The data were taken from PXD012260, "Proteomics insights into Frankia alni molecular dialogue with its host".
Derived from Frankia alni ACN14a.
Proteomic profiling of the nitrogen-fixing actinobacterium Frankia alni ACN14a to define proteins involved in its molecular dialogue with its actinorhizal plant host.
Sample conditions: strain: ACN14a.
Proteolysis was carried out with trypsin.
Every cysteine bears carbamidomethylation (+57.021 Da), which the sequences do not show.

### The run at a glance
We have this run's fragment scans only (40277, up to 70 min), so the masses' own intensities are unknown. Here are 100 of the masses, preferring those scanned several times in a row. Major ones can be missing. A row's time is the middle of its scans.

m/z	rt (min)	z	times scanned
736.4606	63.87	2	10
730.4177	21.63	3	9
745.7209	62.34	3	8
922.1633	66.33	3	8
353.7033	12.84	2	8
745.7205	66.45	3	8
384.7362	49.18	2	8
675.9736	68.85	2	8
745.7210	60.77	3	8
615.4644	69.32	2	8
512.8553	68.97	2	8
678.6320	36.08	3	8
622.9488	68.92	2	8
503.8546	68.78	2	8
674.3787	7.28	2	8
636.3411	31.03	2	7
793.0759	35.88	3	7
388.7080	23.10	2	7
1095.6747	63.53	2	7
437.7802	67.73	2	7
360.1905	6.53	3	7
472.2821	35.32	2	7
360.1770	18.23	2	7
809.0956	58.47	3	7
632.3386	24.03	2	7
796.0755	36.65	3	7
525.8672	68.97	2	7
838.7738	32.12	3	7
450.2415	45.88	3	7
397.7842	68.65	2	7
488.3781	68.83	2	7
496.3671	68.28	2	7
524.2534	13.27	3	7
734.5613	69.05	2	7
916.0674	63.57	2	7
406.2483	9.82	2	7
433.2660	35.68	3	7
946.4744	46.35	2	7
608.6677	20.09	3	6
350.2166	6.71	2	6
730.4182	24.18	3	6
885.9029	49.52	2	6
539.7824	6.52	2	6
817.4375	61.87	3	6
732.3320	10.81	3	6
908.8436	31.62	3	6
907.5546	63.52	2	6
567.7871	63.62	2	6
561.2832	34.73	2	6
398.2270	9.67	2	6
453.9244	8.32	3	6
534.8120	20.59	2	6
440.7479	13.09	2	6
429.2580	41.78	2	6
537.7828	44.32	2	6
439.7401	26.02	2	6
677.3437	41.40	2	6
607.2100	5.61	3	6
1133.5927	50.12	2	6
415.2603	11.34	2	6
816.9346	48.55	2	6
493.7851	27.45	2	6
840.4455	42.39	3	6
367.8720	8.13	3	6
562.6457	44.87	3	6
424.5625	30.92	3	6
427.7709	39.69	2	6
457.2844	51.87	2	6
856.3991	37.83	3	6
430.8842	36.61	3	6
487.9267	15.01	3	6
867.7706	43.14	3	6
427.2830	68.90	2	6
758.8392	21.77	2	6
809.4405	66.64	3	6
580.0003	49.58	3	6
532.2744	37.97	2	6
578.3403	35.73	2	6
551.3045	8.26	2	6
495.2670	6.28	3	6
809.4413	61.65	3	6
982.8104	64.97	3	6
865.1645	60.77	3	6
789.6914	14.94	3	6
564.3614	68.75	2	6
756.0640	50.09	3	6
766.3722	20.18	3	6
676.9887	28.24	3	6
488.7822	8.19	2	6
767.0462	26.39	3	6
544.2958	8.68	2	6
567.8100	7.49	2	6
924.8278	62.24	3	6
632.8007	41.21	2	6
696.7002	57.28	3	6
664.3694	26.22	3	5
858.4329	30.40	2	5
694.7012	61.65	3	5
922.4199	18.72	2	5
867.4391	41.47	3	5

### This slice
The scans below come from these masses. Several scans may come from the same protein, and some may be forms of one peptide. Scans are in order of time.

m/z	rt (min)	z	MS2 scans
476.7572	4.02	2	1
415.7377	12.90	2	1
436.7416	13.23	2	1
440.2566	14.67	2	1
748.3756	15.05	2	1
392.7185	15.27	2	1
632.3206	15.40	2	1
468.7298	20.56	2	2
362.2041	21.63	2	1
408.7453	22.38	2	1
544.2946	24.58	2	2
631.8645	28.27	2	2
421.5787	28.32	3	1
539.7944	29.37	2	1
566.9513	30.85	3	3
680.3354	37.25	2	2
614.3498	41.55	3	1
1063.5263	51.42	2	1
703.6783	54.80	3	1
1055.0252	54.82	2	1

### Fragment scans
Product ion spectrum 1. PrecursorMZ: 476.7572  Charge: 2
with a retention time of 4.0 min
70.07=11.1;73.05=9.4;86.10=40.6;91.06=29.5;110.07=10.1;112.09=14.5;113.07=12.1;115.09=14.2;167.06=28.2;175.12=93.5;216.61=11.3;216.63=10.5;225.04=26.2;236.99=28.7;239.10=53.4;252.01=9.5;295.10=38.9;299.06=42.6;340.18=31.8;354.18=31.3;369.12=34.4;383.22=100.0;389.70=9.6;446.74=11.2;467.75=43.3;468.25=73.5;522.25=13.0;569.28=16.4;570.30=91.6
Matched peaks: {"y1 +R": 175.12, "y3 +HA": 383.22, "y5 +AD": 569.28, "b6": 570.30, "b7^2+ +H": 354.18, "b8^2+ +A": 389.70, "precursor-H2O^2+": 467.75, "precursor-NH3^2+": 468.25, "L/I immonium": 86.10, "H immonium": 110.07, "R-NH3 immonium": 112.09}
Best match: GGLRADHAR
Confidence in the match: confident, 98%
Source protein: Bifunctional NAD(P)H-hydrate repair enzyme (nnrD, Q0RRN2)

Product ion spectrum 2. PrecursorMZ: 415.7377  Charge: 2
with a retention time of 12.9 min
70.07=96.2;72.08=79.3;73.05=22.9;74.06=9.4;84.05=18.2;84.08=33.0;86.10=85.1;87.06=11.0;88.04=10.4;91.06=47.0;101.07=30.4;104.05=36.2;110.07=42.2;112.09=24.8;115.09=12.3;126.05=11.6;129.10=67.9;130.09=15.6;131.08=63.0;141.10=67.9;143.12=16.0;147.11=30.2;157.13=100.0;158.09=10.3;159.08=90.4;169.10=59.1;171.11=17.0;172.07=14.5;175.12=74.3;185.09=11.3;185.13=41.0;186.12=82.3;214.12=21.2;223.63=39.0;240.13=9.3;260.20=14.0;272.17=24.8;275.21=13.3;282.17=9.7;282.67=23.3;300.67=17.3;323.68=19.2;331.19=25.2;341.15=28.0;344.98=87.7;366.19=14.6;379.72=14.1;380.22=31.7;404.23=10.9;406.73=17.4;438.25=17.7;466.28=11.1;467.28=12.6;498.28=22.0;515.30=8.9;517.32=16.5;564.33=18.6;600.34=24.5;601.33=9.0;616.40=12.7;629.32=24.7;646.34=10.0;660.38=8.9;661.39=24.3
Matched peaks: {"y1 +R": 175.12, "y2 +P": 272.17, "y4 +SR": 515.30, "y5 +M": 646.34, "y5^2+": 323.68, "y6^2+ +L": 380.22, "b2 +AL": 185.13, "y1-NH3": 158.09, "y4-NH3": 498.28, "y5-NH3": 629.32, "a2": 157.13, "precursor-H2O^2+": 406.73, "P immonium": 70.07, "L/I immonium": 86.10, "M immonium": 104.05, "R-NH3 immonium": 112.09}
Best match: ALMSRPR
Confidence in the match: likely, 80%
Source protein: High-affinity branched-chain amino acid transport protein (ABC superfamily, atp_bind) (braG, Q0RSQ8), if the peptide is right

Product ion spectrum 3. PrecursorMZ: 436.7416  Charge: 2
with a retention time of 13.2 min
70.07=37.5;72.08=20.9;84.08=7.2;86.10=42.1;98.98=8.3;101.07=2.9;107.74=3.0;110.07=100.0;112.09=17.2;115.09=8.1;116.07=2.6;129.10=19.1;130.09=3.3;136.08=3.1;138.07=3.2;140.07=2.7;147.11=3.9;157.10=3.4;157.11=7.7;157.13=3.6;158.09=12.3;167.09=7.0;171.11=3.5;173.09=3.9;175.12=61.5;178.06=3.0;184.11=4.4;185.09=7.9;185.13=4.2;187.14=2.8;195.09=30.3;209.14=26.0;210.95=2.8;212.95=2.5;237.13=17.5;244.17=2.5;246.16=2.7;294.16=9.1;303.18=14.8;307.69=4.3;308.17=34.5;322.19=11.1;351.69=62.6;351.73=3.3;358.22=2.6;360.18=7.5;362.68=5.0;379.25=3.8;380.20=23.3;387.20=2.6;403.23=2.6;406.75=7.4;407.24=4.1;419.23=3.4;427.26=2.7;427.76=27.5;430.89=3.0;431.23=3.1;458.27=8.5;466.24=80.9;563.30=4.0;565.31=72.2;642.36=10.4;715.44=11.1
Matched peaks: {"y1 +R": 175.12, "y2 +A": 246.16, "y3 +G": 303.18, "y4 +Y": 466.24, "y5 +V": 565.31, "y6^2+ +H": 351.69, "y7^2+ +G": 380.20, "b2 +LG": 171.11, "b3 +H": 308.17, "b4 +V": 407.24, "y1-H2O": 157.11, "y1-NH3": 158.09, "a4": 379.25, "int(GH-CO)": 167.09, "int(GH)": 195.09, "int(HV-CO)": 209.14, "int(HV)": 237.13, "int(GHV)": 294.16, "V immonium": 72.08, "L/I immonium": 86.10, "H immonium": 110.07, "R-NH3 immonium": 112.09, "Y immonium": 136.08}
Best match: LGHVYGAR
Confidence in the match: confident, 99%
Source protein: Bifunctional NAD(P)H-hydrate repair enzyme (nnrD, Q0RRN2)

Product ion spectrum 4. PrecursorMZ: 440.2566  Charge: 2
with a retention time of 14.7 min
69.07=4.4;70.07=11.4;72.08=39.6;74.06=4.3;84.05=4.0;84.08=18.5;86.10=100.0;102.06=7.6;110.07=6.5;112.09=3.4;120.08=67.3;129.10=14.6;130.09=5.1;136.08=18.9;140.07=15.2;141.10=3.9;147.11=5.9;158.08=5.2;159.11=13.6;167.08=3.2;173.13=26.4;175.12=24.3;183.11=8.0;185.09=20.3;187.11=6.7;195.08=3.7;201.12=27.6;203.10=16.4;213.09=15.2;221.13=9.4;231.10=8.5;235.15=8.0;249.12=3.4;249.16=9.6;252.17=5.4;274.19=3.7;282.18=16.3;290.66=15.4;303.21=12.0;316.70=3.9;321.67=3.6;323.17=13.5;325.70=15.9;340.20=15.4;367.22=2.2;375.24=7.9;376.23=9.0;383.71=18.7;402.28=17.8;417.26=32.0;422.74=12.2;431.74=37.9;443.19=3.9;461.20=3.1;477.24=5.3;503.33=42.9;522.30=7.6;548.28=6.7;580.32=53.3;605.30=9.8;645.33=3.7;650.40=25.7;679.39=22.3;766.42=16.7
Matched peaks: {"y1 +R": 175.12, "y2 +K": 303.21, "y4 +GG": 417.26, "y5 +Y": 580.32, "y5^2+": 290.66, "y6 +V": 679.39, "y6^2+": 340.20, "y7 +S": 766.42, "y7^2+": 383.71, "b2 +IS": 201.12, "b2-H2O": 183.11, "b3-H2O": 282.18, "a2": 173.13, "precursor-NH3^2+": 431.74, "int(SV-CO)": 159.11, "int(SV)": 187.11, "V immonium": 72.08, "K-NH3 immonium": 84.08, "L/I immonium": 86.10, "R-NH3 immonium": 112.09, "Y immonium": 136.08}
Best match: ISVYGGKR
Confidence in the match: confident, 99%
Source protein: Glucosidase (FRAAL3656, Q0RJL3)

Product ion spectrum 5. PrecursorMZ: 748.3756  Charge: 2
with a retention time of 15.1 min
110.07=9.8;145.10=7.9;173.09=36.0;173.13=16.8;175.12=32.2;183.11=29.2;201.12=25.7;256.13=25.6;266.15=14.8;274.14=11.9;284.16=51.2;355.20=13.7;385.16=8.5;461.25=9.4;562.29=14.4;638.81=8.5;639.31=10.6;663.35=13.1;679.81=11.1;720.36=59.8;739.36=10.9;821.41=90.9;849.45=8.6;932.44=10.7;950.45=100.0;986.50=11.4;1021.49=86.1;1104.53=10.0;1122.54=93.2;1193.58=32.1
Matched peaks: {"y1 +R": 175.12, "y4 +ANT": 461.25, "y5 +T": 562.29, "y6 +T": 663.35, "y7 +G": 720.36, "y8 +T": 821.41, "y9 +E": 950.45, "y10 +A": 1021.49, "y11 +T": 1122.54, "y12 +A": 1193.58, "b2 +VT": 201.12, "y9-H2O": 932.44, "y11-H2O": 1104.53, "y13-H2O^2+": 638.81, "y13-NH3^2+": 639.31, "b2-H2O": 183.11, "b3-H2O": 284.16, "b4-H2O": 355.20, "a2": 173.13, "precursor-NH3^2+": 739.36, "int(TA-CO)": 145.10, "int(TA)": 173.09, "int(TTA-H2O)": 256.13, "int(TTA)": 274.14}
Best match: VTTATAETGTTANTR at M+1
Confidence in the match: confident, 99%
Source protein: Conserved hypothetical membrane protein (FRAAL4308, Q0RHS3)

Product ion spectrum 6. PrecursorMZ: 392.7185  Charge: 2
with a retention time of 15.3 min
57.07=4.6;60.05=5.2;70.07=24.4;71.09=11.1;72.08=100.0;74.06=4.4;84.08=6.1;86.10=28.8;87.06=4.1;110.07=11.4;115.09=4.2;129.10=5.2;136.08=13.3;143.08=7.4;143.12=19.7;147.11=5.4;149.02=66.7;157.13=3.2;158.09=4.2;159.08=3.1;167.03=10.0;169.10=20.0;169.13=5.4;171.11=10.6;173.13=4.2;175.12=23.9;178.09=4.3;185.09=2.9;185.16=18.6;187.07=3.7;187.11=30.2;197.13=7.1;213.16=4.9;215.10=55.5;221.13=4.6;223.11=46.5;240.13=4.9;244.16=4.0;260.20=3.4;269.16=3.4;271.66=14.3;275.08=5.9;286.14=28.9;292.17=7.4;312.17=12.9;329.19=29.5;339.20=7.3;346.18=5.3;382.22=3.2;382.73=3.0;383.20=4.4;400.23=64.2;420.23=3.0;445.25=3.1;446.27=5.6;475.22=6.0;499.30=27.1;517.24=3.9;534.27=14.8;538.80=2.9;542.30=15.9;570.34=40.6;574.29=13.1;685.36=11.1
Matched peaks: {"y1 +R": 175.12, "y3 +PG": 329.19, "y4 +A": 400.23, "y5 +V": 499.30, "y6 +A": 570.34, "y7 +D": 685.36, "b2 +VD": 215.10, "b3 +A": 286.14, "y1-NH3": 158.09, "y3-NH3": 312.17, "y4-H2O": 382.22, "y4-NH3": 383.20, "a2": 187.11, "int(AV-CO)": 143.12, "int(DA-CO)": 159.08, "int(AP)": 169.10, "int(AV)": 171.11, "int(DA)": 187.07, "int(AVAP)": 339.20, "P immonium": 70.07, "V immonium": 72.08}
Best match: VDAVAPGR
Confidence in the match: confident, 99%
Source protein: Bifunctional NAD(P)H-hydrate repair enzyme (nnrD, Q0RRN2)

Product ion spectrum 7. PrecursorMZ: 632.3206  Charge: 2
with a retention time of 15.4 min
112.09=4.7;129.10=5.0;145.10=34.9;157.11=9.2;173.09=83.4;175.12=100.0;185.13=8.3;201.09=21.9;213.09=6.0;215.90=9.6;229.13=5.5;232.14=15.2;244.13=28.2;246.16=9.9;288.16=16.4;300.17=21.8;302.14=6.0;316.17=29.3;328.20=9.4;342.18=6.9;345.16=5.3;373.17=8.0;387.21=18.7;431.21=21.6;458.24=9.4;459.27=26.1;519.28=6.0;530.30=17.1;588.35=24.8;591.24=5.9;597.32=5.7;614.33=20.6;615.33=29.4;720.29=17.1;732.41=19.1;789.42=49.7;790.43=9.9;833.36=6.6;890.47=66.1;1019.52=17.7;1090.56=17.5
Matched peaks: {"y1 +R": 175.12, "y2 +G": 232.14, "y5 +GAV": 459.27, "y6 +A": 530.30, "y8 +TT": 732.41, "y9 +G": 789.42, "y10 +T": 890.47, "y11 +E": 1019.52, "y12 +A": 1090.56, "b2 +TA": 173.09, "b3 +A": 244.13, "b4 +E": 373.17, "y1-H2O": 157.11, "y7-NH3": 614.33, "a2": 145.10, "int(AE)": 201.09, "R-NH3 immonium": 112.09, "y7-NH3 isotope": 615.33}
Best match: TAAETGTTAGAVGR at M+1
Confidence in the match: confident, 99%
Source protein: Conserved hypothetical membrane protein (FRAAL4308, Q0RHS3)

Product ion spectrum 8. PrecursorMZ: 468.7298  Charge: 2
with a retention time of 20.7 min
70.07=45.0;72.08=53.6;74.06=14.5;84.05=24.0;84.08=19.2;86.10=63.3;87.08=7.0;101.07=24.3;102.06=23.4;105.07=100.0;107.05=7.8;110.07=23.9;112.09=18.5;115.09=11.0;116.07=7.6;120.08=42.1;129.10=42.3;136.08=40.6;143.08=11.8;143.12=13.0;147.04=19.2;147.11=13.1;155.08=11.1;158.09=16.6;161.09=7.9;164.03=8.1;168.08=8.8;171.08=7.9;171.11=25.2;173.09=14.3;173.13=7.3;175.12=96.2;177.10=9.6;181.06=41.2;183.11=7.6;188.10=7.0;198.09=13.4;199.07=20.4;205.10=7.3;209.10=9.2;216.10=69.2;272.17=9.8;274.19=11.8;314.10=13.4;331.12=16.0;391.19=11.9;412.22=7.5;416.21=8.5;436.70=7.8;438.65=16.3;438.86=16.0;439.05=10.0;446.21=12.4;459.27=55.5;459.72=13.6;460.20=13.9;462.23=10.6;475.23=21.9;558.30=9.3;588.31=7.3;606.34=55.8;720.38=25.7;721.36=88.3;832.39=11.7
Matched peaks: {"y1 +R": 175.12, "y5": 475.23, "y6 +L": 588.31, "b4": 462.23, "b2-H2O": 168.08, "a1": 101.07, "a2": 158.09, "precursor-H2O^2+": 459.72, "Q-NH3 immonium": 84.05, "L/I immonium": 86.10, "R-NH3 immonium": 112.09, "Y immonium": 136.08}
Best match: QGYLGGADR
Confidence in the match: possible, 40%
Source protein: TetR-family regulatory protein (FRAAL1972, Q0RPB1), if the peptide is right

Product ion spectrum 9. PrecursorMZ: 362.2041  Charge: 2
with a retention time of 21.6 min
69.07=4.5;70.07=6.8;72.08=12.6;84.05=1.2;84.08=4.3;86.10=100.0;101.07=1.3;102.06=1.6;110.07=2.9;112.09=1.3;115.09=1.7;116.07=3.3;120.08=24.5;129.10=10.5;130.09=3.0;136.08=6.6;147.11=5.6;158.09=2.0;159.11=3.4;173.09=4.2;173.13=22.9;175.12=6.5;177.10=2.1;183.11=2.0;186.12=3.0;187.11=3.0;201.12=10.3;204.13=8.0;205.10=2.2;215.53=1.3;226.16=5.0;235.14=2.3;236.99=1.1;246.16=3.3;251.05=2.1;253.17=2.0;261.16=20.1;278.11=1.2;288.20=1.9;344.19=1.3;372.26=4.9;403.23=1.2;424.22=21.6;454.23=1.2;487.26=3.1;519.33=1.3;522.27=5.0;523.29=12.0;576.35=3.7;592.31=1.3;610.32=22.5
Compared with scan 4, this peptide measures about 156.11 Da lighter. Shared peaks include that scan's b2. Moved by the same mass: scan 4's y2 to 147.11 (y1 here), y4 to 261.16 (y3 here), y5 to 424.22 (y4 here), y6 to 523.29 (y5 here), y7 to 610.32 (y6 here).
Matched peaks: {"y1 +K": 147.11, "y2 +G": 204.13, "y3 +G": 261.16, "y4 +Y": 424.22, "y5 +V": 523.29, "y6 +S": 610.32, "b2 +IS": 201.12, "y1-H2O": 129.10, "y1-NH3": 130.09, "y2-H2O": 186.12, "y2-NH3": 187.11, "y6-H2O": 592.31, "b2-H2O": 183.11, "a2": 173.13, "int(YGG)": 278.11, "V immonium": 72.08, "K-NH3 immonium": 84.08, "L/I immonium": 86.10, "Y immonium": 136.08}
Best match: ISVYGGK
Confidence in the match: confident, 99%
Source protein: Glucosidase (FRAAL3656, Q0RJL3)

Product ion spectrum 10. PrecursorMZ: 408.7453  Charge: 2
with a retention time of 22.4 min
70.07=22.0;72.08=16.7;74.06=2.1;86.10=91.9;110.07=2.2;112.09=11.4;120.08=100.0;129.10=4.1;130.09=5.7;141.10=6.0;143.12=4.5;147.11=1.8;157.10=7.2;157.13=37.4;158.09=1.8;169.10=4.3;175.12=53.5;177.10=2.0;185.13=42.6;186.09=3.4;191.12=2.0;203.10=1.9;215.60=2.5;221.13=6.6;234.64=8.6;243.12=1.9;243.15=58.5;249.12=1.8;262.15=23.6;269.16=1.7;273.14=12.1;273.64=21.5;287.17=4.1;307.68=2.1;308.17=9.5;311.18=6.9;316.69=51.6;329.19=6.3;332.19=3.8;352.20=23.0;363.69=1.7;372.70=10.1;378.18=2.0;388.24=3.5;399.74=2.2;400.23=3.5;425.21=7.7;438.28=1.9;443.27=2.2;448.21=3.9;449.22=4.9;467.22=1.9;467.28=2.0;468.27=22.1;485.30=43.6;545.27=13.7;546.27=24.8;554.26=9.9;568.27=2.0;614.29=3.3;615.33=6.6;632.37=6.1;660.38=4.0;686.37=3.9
Matched peaks: {"y1 +R": 175.12, "y3 +GR": 388.24, "y4 +P": 485.30, "y4^2+": 243.15, "y5 +F": 632.37, "y5^2+": 316.69, "y6^2+ +A": 352.20, "b2 +LA": 185.13, "b3 +F": 332.19, "y1-NH3": 158.09, "y4-H2O": 467.28, "y4-NH3^2+": 234.64, "y5-NH3": 615.33, "y5-NH3^2+": 308.17, "y6-NH3": 686.37, "a2": 157.13, "precursor-H2O^2+": 399.74, "precursor-NH3^2+": 400.23, "int(PGR)": 311.18, "P immonium": 70.07, "L/I immonium": 86.10, "R-NH3 immonium": 112.09, "F immonium": 120.08}
Best match: LAFPGRR
Confidence in the match: probable, 95%
Source protein: Glucosidase (FRAAL3656, Q0RJL3)

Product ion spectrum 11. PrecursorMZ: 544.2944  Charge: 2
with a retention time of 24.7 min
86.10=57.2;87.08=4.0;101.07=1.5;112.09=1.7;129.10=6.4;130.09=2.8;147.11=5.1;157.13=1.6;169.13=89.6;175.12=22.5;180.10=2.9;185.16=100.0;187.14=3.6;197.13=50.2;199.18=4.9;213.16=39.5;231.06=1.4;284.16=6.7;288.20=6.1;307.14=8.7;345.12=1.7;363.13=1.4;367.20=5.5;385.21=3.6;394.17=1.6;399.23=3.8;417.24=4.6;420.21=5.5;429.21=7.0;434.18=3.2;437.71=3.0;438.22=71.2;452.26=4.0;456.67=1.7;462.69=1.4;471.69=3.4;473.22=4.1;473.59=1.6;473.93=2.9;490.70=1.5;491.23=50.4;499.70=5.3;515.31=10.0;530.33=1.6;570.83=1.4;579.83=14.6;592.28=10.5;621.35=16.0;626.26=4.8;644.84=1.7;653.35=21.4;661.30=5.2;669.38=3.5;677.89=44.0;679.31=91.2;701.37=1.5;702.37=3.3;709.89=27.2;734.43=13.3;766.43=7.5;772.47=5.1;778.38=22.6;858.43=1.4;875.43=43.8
Matched peaks: {"y1 +K": 147.11, "y2 +C": 307.14, "y3 +S": 394.17, "y4 +P": 491.23, "y5 +T": 592.28, "y6 +S": 679.31, "y7 +V": 778.38, "y8 +P": 875.43, "y8^2+": 438.22, "b2 +IV": 213.16, "y1-H2O": 129.10, "y1-NH3": 130.09, "y4-H2O": 473.22, "y6-H2O": 661.30, "y8-H2O^2+": 429.21, "a2": 185.16, "int(VP-CO)": 169.13, "int(VP)": 197.13, "int(PVS)": 284.16, "int(PVST)": 385.21, "L/I immonium": 86.10}
Best match: IVPVSTPSCK
Confidence in the match: confident, 99%
Source protein: Glucosidase (FRAAL3656, Q0RJL3)

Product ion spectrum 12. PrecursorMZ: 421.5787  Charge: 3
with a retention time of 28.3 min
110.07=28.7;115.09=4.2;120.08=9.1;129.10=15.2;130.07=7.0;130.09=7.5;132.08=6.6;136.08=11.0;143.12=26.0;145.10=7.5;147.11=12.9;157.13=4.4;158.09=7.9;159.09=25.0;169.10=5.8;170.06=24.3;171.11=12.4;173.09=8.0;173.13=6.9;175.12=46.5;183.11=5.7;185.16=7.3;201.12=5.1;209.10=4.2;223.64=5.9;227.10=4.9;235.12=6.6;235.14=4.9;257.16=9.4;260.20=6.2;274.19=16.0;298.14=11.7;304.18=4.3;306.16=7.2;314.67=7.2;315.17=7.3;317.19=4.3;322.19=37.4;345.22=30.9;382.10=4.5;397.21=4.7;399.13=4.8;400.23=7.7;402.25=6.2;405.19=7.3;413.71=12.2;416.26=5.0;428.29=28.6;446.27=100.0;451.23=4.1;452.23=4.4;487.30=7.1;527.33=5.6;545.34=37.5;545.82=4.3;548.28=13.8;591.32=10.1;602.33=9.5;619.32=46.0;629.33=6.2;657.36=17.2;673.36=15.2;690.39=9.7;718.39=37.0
Matched peaks: {"y1 +R": 175.12, "y2 +V": 274.19, "y3 +A": 345.22, "y4 +T": 446.27, "y4^2+": 223.64, "y5 +V": 545.34, "b3 +LAH": 322.19, "b5 +PE": 548.28, "b6 +A": 619.32, "b7 +V": 718.39, "y1-NH3": 158.09, "y2-NH3": 257.16, "y5-H2O": 527.33, "b3-H2O": 304.18, "a2": 157.13, "a6": 591.32, "a7": 690.39, "int(AV-CO)": 143.12, "int(TA-CO)": 145.10, "int(AV)": 171.11, "int(TA)": 173.09, "int(VT-CO)": 173.13, "int(VT-H2O)": 183.11, "int(VT)": 201.12, "int(AH)": 209.10, "int(PE)": 227.10, "int(HP)": 235.12, "int(PEA)": 298.14, "int(AHP)": 306.16, "int(PEAV)": 397.21, "H immonium": 110.07}
Best match: LAHPEAVVTAVR
Confidence in the match: confident, 99%
Source protein: Bifunctional NAD(P)H-hydrate repair enzyme (nnrD, Q0RRN2)

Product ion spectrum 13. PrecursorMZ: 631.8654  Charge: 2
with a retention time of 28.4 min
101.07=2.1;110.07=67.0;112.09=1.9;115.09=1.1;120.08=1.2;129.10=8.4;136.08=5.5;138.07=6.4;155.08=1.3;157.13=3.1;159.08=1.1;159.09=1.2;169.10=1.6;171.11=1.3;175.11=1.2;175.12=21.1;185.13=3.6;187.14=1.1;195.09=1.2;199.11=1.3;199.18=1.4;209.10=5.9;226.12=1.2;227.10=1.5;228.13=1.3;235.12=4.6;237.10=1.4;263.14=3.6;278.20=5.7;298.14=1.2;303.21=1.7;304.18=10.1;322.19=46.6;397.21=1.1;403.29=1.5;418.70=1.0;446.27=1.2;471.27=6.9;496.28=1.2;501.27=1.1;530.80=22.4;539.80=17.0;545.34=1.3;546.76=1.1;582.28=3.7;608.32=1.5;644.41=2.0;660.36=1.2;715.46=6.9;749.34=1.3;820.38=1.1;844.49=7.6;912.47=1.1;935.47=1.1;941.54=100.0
The same neutral mass as scan 12, at another charge and at about the same time. Shared peaks include that scan's b3, y1, y4 and y5.
Matched peaks: {"y1 +R": 175.12, "y4 +TAV": 446.27, "y5 +V": 545.34, "y6 +V": 644.41, "y7 +A": 715.46, "y8 +E": 844.49, "y9 +P": 941.54, "y9^2+": 471.27, "y10^2+ +H": 539.80, "b2 +LA": 185.13, "b3 +H": 322.19, "y10-H2O^2+": 530.80, "b3-H2O": 304.18, "a2": 157.13, "int(AV)": 171.11, "int(PE-CO)": 199.11, "int(AH)": 209.10, "int(PE)": 227.10, "int(HP)": 235.12, "int(PEA)": 298.14, "int(PEAV)": 397.21, "int(PEAVV)": 496.28, "H immonium": 110.07, "R-NH3 immonium": 112.09}
Best match: LAHPEAVVTAVR
Confidence in the match: confident, 99%
Source protein: Bifunctional NAD(P)H-hydrate repair enzyme (nnrD, Q0RRN2)

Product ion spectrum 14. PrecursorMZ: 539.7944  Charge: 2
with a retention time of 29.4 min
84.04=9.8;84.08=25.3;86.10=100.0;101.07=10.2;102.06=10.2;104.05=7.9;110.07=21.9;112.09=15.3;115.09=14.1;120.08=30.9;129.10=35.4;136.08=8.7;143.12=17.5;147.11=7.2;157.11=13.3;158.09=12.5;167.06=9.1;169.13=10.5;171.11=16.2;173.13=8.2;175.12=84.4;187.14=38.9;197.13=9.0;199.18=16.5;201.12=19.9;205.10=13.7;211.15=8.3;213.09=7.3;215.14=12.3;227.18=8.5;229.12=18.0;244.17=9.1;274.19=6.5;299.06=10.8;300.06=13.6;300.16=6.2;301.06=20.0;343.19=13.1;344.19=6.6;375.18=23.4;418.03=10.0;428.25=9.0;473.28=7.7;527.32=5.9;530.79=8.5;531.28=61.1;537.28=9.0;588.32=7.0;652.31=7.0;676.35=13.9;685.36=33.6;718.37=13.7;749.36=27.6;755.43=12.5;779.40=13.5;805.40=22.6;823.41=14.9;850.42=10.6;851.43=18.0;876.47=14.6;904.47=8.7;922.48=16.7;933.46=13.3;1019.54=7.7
Matched peaks: {"y1 +R": 175.12, "y2 +V": 274.19, "y6": 676.35, "y7 +F": 823.41, "y8 +V": 922.48, "b6": 718.37, "b7 +S": 805.40, "b8 +V": 904.47, "y1-H2O": 157.11, "y1-NH3": 158.09, "y3-NH3": 344.19, "a8": 876.47, "precursor-H2O^2+": 530.79, "precursor-NH3^2+": 531.28, "M immonium": 104.05, "R-NH3 immonium": 112.09, "F immonium": 120.08}
Best match: RVFPSMSVR
Confidence in the match: confident, 99%
Source protein: High-affinity branched-chain amino acid transport protein (ABC superfamily, atp_bind) (braG, Q0RSQ8)

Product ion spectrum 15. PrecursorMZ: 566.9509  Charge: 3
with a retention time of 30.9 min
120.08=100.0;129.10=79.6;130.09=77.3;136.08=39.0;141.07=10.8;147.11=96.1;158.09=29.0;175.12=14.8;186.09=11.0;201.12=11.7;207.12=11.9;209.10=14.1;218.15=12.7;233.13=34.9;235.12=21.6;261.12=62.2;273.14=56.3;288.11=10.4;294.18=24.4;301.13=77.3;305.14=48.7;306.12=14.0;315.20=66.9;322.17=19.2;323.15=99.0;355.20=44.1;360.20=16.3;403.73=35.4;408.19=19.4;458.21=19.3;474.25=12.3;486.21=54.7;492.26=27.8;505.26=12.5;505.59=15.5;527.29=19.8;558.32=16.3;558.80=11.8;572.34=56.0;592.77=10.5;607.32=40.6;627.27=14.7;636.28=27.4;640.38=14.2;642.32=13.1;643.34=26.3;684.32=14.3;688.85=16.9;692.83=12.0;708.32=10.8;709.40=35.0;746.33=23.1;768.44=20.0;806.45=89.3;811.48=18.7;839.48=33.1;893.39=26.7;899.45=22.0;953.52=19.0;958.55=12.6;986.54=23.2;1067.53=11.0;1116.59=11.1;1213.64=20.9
Matched peaks: {"y1 +K": 147.11, "y2 +A": 218.15, "y3 +P": 315.20, "y6 +GSL": 572.34, "y7 +H": 709.40, "y7^2+": 355.20, "y8 +P": 806.45, "y8^2+": 403.73, "y9 +F": 953.52, "y10 +Y": 1116.59, "y10^2+": 558.80, "y11 +P": 1213.64, "y11^2+": 607.32, "y12^2+ +Y": 688.85, "y13^3+ +H": 505.26, "b2 +NA": 186.09, "b3 +H": 323.15, "b4 +Y": 486.21, "b6 +PY": 746.33, "b7 +F": 893.39, "b10^2+ +PHG": 592.77, "b11^2+ +S": 636.28, "b12^2+ +L": 692.83, "y1-H2O": 129.10, "y1-NH3": 130.09, "y2-NH3": 201.12, "b3-H2O": 305.14, "b11-H2O^2+": 627.27, "b12-NH3^2+": 684.32, "a2": 158.09, "a4": 458.21, "int(PH-CO)": 207.12, "int(AH)": 209.10, "int(YP-CO)": 233.13, "int(PH)": 235.12, "int(YP)": 261.12, "int(HY-CO)": 273.14, "int(HY)": 301.13, "int(PYF)": 408.19, "int(PHGSL)": 492.26, "F immonium": 120.08, "Y immonium": 136.08, "y13^3+ isotope": 505.59}
Best match: NAHYPYFPHGSLPAK
Confidence in the match: confident, 99%
Source protein: Glucosidase (FRAAL3656, Q0RJL3)

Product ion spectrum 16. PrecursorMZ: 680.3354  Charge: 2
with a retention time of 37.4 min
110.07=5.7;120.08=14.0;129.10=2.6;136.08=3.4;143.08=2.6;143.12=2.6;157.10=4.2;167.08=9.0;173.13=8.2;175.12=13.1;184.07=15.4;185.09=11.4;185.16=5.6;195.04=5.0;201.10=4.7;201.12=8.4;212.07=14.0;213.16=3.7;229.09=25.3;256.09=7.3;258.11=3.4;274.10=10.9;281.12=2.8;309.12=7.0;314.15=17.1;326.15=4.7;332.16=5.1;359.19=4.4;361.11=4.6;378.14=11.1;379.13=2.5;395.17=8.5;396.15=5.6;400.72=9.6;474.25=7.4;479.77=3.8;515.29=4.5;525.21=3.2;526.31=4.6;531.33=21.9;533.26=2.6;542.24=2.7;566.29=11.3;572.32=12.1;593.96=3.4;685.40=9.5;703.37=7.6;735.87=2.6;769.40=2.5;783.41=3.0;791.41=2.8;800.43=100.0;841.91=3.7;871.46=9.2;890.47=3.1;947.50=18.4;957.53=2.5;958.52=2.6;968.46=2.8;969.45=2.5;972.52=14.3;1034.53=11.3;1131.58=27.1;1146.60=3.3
Matched peaks: {"y1 +R": 175.12, "y5": 531.33, "y7 +GD": 703.37, "y8 +P": 800.43, "y8^2+": 400.72, "y9 +F": 947.50, "y9^2+": 474.25, "y10 +S": 1034.53, "y11 +P": 1131.58, "y11^2+": 566.29, "b2 +NN": 229.09, "b3 +P": 326.15, "y8-NH3": 783.41, "b2-NH3": 212.07, "b3-NH3": 309.12, "b4-H2O": 395.17, "b4-NH3": 396.15, "b5-H2O": 542.24, "a2": 201.10, "int(GV-CO)": 129.10, "int(GV)": 157.10, "int(PS-H2O)": 167.08, "int(PS)": 185.09, "int(VI-CO)": 185.16, "int(VI)": 213.16, "int(PSF-H2O)": 314.15, "int(PSF)": 332.16, "F immonium": 120.08}
Best match: NNPSFPGDSGVIR
Confidence in the match: confident, 99%
Source protein: Glucosidase (FRAAL3656, Q0RJL3)
Another precursor seems to contribute: ASDITADLGPAATR [z=2] - b3 274.10, y5 515.29, y6 572.32, y7 685.40, y9 871.46, y10 972.52

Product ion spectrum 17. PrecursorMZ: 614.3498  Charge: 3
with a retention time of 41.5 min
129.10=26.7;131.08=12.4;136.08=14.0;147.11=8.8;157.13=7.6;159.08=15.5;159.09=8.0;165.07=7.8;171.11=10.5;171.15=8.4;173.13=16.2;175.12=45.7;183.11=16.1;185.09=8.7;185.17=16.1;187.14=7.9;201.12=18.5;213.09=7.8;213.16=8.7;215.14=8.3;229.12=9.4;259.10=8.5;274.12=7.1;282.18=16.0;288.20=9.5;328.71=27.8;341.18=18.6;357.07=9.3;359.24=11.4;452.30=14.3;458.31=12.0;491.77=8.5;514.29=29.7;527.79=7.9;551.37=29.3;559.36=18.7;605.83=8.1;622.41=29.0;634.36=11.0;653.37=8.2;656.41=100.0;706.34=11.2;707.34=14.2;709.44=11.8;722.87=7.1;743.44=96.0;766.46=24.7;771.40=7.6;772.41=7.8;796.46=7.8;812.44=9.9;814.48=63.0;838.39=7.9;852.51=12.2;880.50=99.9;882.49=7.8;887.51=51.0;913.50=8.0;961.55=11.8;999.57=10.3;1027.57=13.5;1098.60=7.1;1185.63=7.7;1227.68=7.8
Matched peaks: no assignments
Best match: unidentified

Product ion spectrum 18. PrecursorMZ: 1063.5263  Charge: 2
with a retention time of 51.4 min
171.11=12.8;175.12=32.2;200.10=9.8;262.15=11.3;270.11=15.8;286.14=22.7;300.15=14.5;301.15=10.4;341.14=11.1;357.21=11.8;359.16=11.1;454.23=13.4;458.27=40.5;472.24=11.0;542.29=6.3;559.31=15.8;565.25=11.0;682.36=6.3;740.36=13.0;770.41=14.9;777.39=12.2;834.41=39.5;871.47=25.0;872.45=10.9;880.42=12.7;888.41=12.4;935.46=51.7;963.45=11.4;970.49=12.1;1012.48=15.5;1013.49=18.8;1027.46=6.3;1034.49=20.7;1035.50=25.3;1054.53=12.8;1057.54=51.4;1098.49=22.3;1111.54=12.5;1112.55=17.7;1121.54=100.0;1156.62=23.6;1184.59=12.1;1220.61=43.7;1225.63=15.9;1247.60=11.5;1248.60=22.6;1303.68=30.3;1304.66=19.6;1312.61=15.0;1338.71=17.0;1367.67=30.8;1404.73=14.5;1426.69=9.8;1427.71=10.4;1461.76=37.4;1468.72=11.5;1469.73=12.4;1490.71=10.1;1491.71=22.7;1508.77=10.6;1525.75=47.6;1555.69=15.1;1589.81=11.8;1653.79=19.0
Matched peaks: {"y1 +R": 175.12, "y2 +S": 262.15, "y4 +PV": 458.27, "y5 +T": 559.31, "y7 +AM[Oxidation]": 777.39, "y8 +G": 834.41, "y9 +T": 935.46, "y10 +W": 1121.54, "y11 +V": 1220.61, "y12 +F": 1367.67, "y13 +T": 1468.72, "y14 +G": 1525.75, "y15 +Q": 1653.79, "b2 +LG": 171.11, "b3 +E": 300.15, "b5 +TA": 472.24, "y5-NH3": 542.29, "y8-CH4SO": 770.41, "y10-CH4SO": 1057.54, "y11-CH4SO": 1156.62, "y12-CH4SO": 1303.68, "y13-CH4SO": 1404.73, "y15-CH4SO": 1589.81, "b5-H2O": 454.23, "b8-H2O": 740.36, "b9-NH3": 888.41, "int(AQ)": 200.10, "int(TAQ)": 301.15, "int(GETA)": 359.16, "y13 isotope": 1469.73}
Best match: LGETAQGTFVWTGAM[Oxidation]TPVSR at M+1
Confidence in the match: confident, 99%
Source protein: Glucosidase (FRAAL3656, Q0RJL3)

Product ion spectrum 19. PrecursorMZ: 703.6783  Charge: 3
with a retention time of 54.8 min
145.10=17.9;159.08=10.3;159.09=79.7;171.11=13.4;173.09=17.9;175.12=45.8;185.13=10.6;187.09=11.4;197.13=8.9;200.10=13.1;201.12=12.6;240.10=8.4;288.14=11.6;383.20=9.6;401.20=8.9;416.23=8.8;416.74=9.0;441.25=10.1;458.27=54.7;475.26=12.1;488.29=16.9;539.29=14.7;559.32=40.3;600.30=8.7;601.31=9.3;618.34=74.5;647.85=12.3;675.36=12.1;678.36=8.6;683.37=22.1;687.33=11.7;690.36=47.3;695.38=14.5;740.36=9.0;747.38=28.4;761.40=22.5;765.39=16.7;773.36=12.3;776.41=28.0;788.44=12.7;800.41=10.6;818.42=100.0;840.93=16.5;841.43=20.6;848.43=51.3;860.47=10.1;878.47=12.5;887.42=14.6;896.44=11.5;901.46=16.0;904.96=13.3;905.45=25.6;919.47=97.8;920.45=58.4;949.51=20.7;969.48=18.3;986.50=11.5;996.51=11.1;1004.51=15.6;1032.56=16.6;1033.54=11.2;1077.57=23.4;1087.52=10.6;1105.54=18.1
Matched peaks: {"y1 +R": 175.12, "y4 +PVS": 458.27, "y5 +T": 559.32, "y6 +M": 690.36, "y7 +A": 761.40, "y8 +G": 818.42, "y9 +T": 919.47, "y10 +W": 1105.54, "b2 +LG": 171.11, "b4 +ET": 401.20, "b6 +AQ": 600.30, "b9 +GTF": 905.45, "b10 +V": 1004.51, "y4-NH3": 441.25, "y8-H2O": 800.41, "y9-H2O": 901.46, "y17-H2O^2+": 896.44, "b4-H2O": 383.20, "b8-H2O": 740.36, "b9-H2O": 887.42, "b10-H2O": 986.50, "int(TA-CO)": 145.10, "int(GT)": 159.08, "int(TA)": 173.09, "int(PV)": 197.13, "int(AQ)": 200.10, "W immonium": 159.09}
Best match: LGETAQGTFVWTGAMTPVSR
Confidence in the match: probable, 90%
Source protein: Glucosidase (FRAAL3656, Q0RJL3)

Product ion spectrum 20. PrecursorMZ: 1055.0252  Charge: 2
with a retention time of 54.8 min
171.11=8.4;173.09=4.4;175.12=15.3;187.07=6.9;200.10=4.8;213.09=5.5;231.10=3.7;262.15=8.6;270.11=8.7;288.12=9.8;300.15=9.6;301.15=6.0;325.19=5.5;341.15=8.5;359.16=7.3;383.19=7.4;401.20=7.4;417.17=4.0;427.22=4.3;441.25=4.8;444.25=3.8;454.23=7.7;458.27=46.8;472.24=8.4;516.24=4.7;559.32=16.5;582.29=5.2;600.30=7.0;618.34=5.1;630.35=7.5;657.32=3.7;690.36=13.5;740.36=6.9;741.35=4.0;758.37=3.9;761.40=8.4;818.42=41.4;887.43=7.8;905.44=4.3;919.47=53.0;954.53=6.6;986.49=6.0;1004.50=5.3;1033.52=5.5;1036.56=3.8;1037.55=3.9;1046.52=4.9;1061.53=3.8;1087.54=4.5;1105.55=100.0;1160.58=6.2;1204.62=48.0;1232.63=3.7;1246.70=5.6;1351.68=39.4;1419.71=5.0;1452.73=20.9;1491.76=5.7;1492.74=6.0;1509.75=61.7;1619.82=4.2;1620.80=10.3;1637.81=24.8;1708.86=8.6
The same neutral mass as scan 19, in a different charge state and at about the same time. The peaks in common include that scan's y1, y4, y5, y6, y7, y8, y9 and y10.
Matched peaks: {"y1 +R": 175.12, "y2 +S": 262.15, "y4 +PV": 458.27, "y5 +T": 559.32, "y6 +M": 690.36, "y7 +A": 761.40, "y8 +G": 818.42, "y9 +T": 919.47, "y10 +W": 1105.55, "y11 +V": 1204.62, "y12 +F": 1351.68, "y13 +T": 1452.73, "y14 +G": 1509.75, "y15 +Q": 1637.81, "y16 +A": 1708.86, "b2 +LG": 171.11, "b3 +E": 300.15, "b4 +T": 401.20, "b5 +A": 472.24, "b6 +Q": 600.30, "b7 +G": 657.32, "b8 +T": 758.37, "b9 +F": 905.44, "b10 +V": 1004.50, "y10-H2O": 1087.54, "y14-H2O": 1491.76, "y14-NH3": 1492.74, "y15-H2O": 1619.82, "y15-NH3": 1620.80, "b4-H2O": 383.19, "b5-H2O": 454.23, "b6-H2O": 582.29, "b8-H2O": 740.36, "b9-H2O": 887.43, "b10-H2O": 986.49, "int(TA)": 173.09, "int(GE)": 187.07, "int(AQ)": 200.10, "int(ET-H2O)": 213.09, "int(ET)": 231.10, "int(GET-H2O)": 270.11, "int(GET)": 288.12, "int(TAQ)": 301.15, "int(GETA)": 359.16}
Best match: LGETAQGTFVWTGAMTPVSR
Confidence in the match: confident, 99%
Source protein: Glucosidase (FRAAL3656, Q0RJL3)

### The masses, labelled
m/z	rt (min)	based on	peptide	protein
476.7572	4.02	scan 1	GGLRADHAR	nnrD
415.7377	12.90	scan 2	ALMSRPR (uncertain)	braG, if the peptide is right
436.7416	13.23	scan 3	LGHVYGAR	nnrD
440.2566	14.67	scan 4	ISVYGGKR	Glucosidase (Q0RJL3)
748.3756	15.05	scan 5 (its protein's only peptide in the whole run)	VTTATAETGTTANTR at M+1	Conserved hypothetical membrane protein (Q0RHS3) (rests on one peptide)
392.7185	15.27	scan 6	VDAVAPGR	nnrD
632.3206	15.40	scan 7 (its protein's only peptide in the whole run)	TAAETGTTAGAVGR at M+1	Conserved hypothetical membrane protein (Q0RHS3) (rests on one peptide)
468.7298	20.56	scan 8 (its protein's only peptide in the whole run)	QGYLGGADR (only a guess)	TetR-family regulatory protein (Q0RPB1), if the peptide is right (rests on one peptide)
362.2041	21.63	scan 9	ISVYGGK	Glucosidase (Q0RJL3)
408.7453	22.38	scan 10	LAFPGRR	Glucosidase (Q0RJL3)
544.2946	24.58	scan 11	IVPVSTPSCK	Glucosidase (Q0RJL3)
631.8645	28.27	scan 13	LAHPEAVVTAVR	nnrD
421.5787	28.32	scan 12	LAHPEAVVTAVR	nnrD
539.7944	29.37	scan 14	RVFPSMSVR	braG
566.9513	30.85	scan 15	NAHYPYFPHGSLPAK	Glucosidase (Q0RJL3)
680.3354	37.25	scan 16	NNPSFPGDSGVIR	Glucosidase (Q0RJL3)
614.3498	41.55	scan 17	unknown	-
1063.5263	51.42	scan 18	LGETAQGTFVWTGAM[Oxidation]TPVSR at M+1	Glucosidase (Q0RJL3)
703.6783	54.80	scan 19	LGETAQGTFVWTGAMTPVSR	Glucosidase (Q0RJL3)
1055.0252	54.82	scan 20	LGETAQGTFVWTGAMTPVSR	Glucosidase (Q0RJL3)

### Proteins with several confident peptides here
- Scans 1, 3, 6, 12 and 13: 4 peptides of Bifunctional NAD(P)H-hydrate repair enzyme (nnrD, Q0RRN2). These scans cover residues 42-49, 77-84, 133-141 and 318-329 of its 535 residues.
- Scans 4, 9, 10, 11, 15, 16, 18, 19 and 20: 7 peptides of Glucosidase (FRAAL3656, Q0RJL3). These scans cover residues 31-73, 80-87 and 93-114 of its 138 residues.
- Scans 5 and 7: 2 peptides of Conserved hypothetical membrane protein (FRAAL4308, Q0RHS3). These scans cover residues 362-390 of its 787 residues.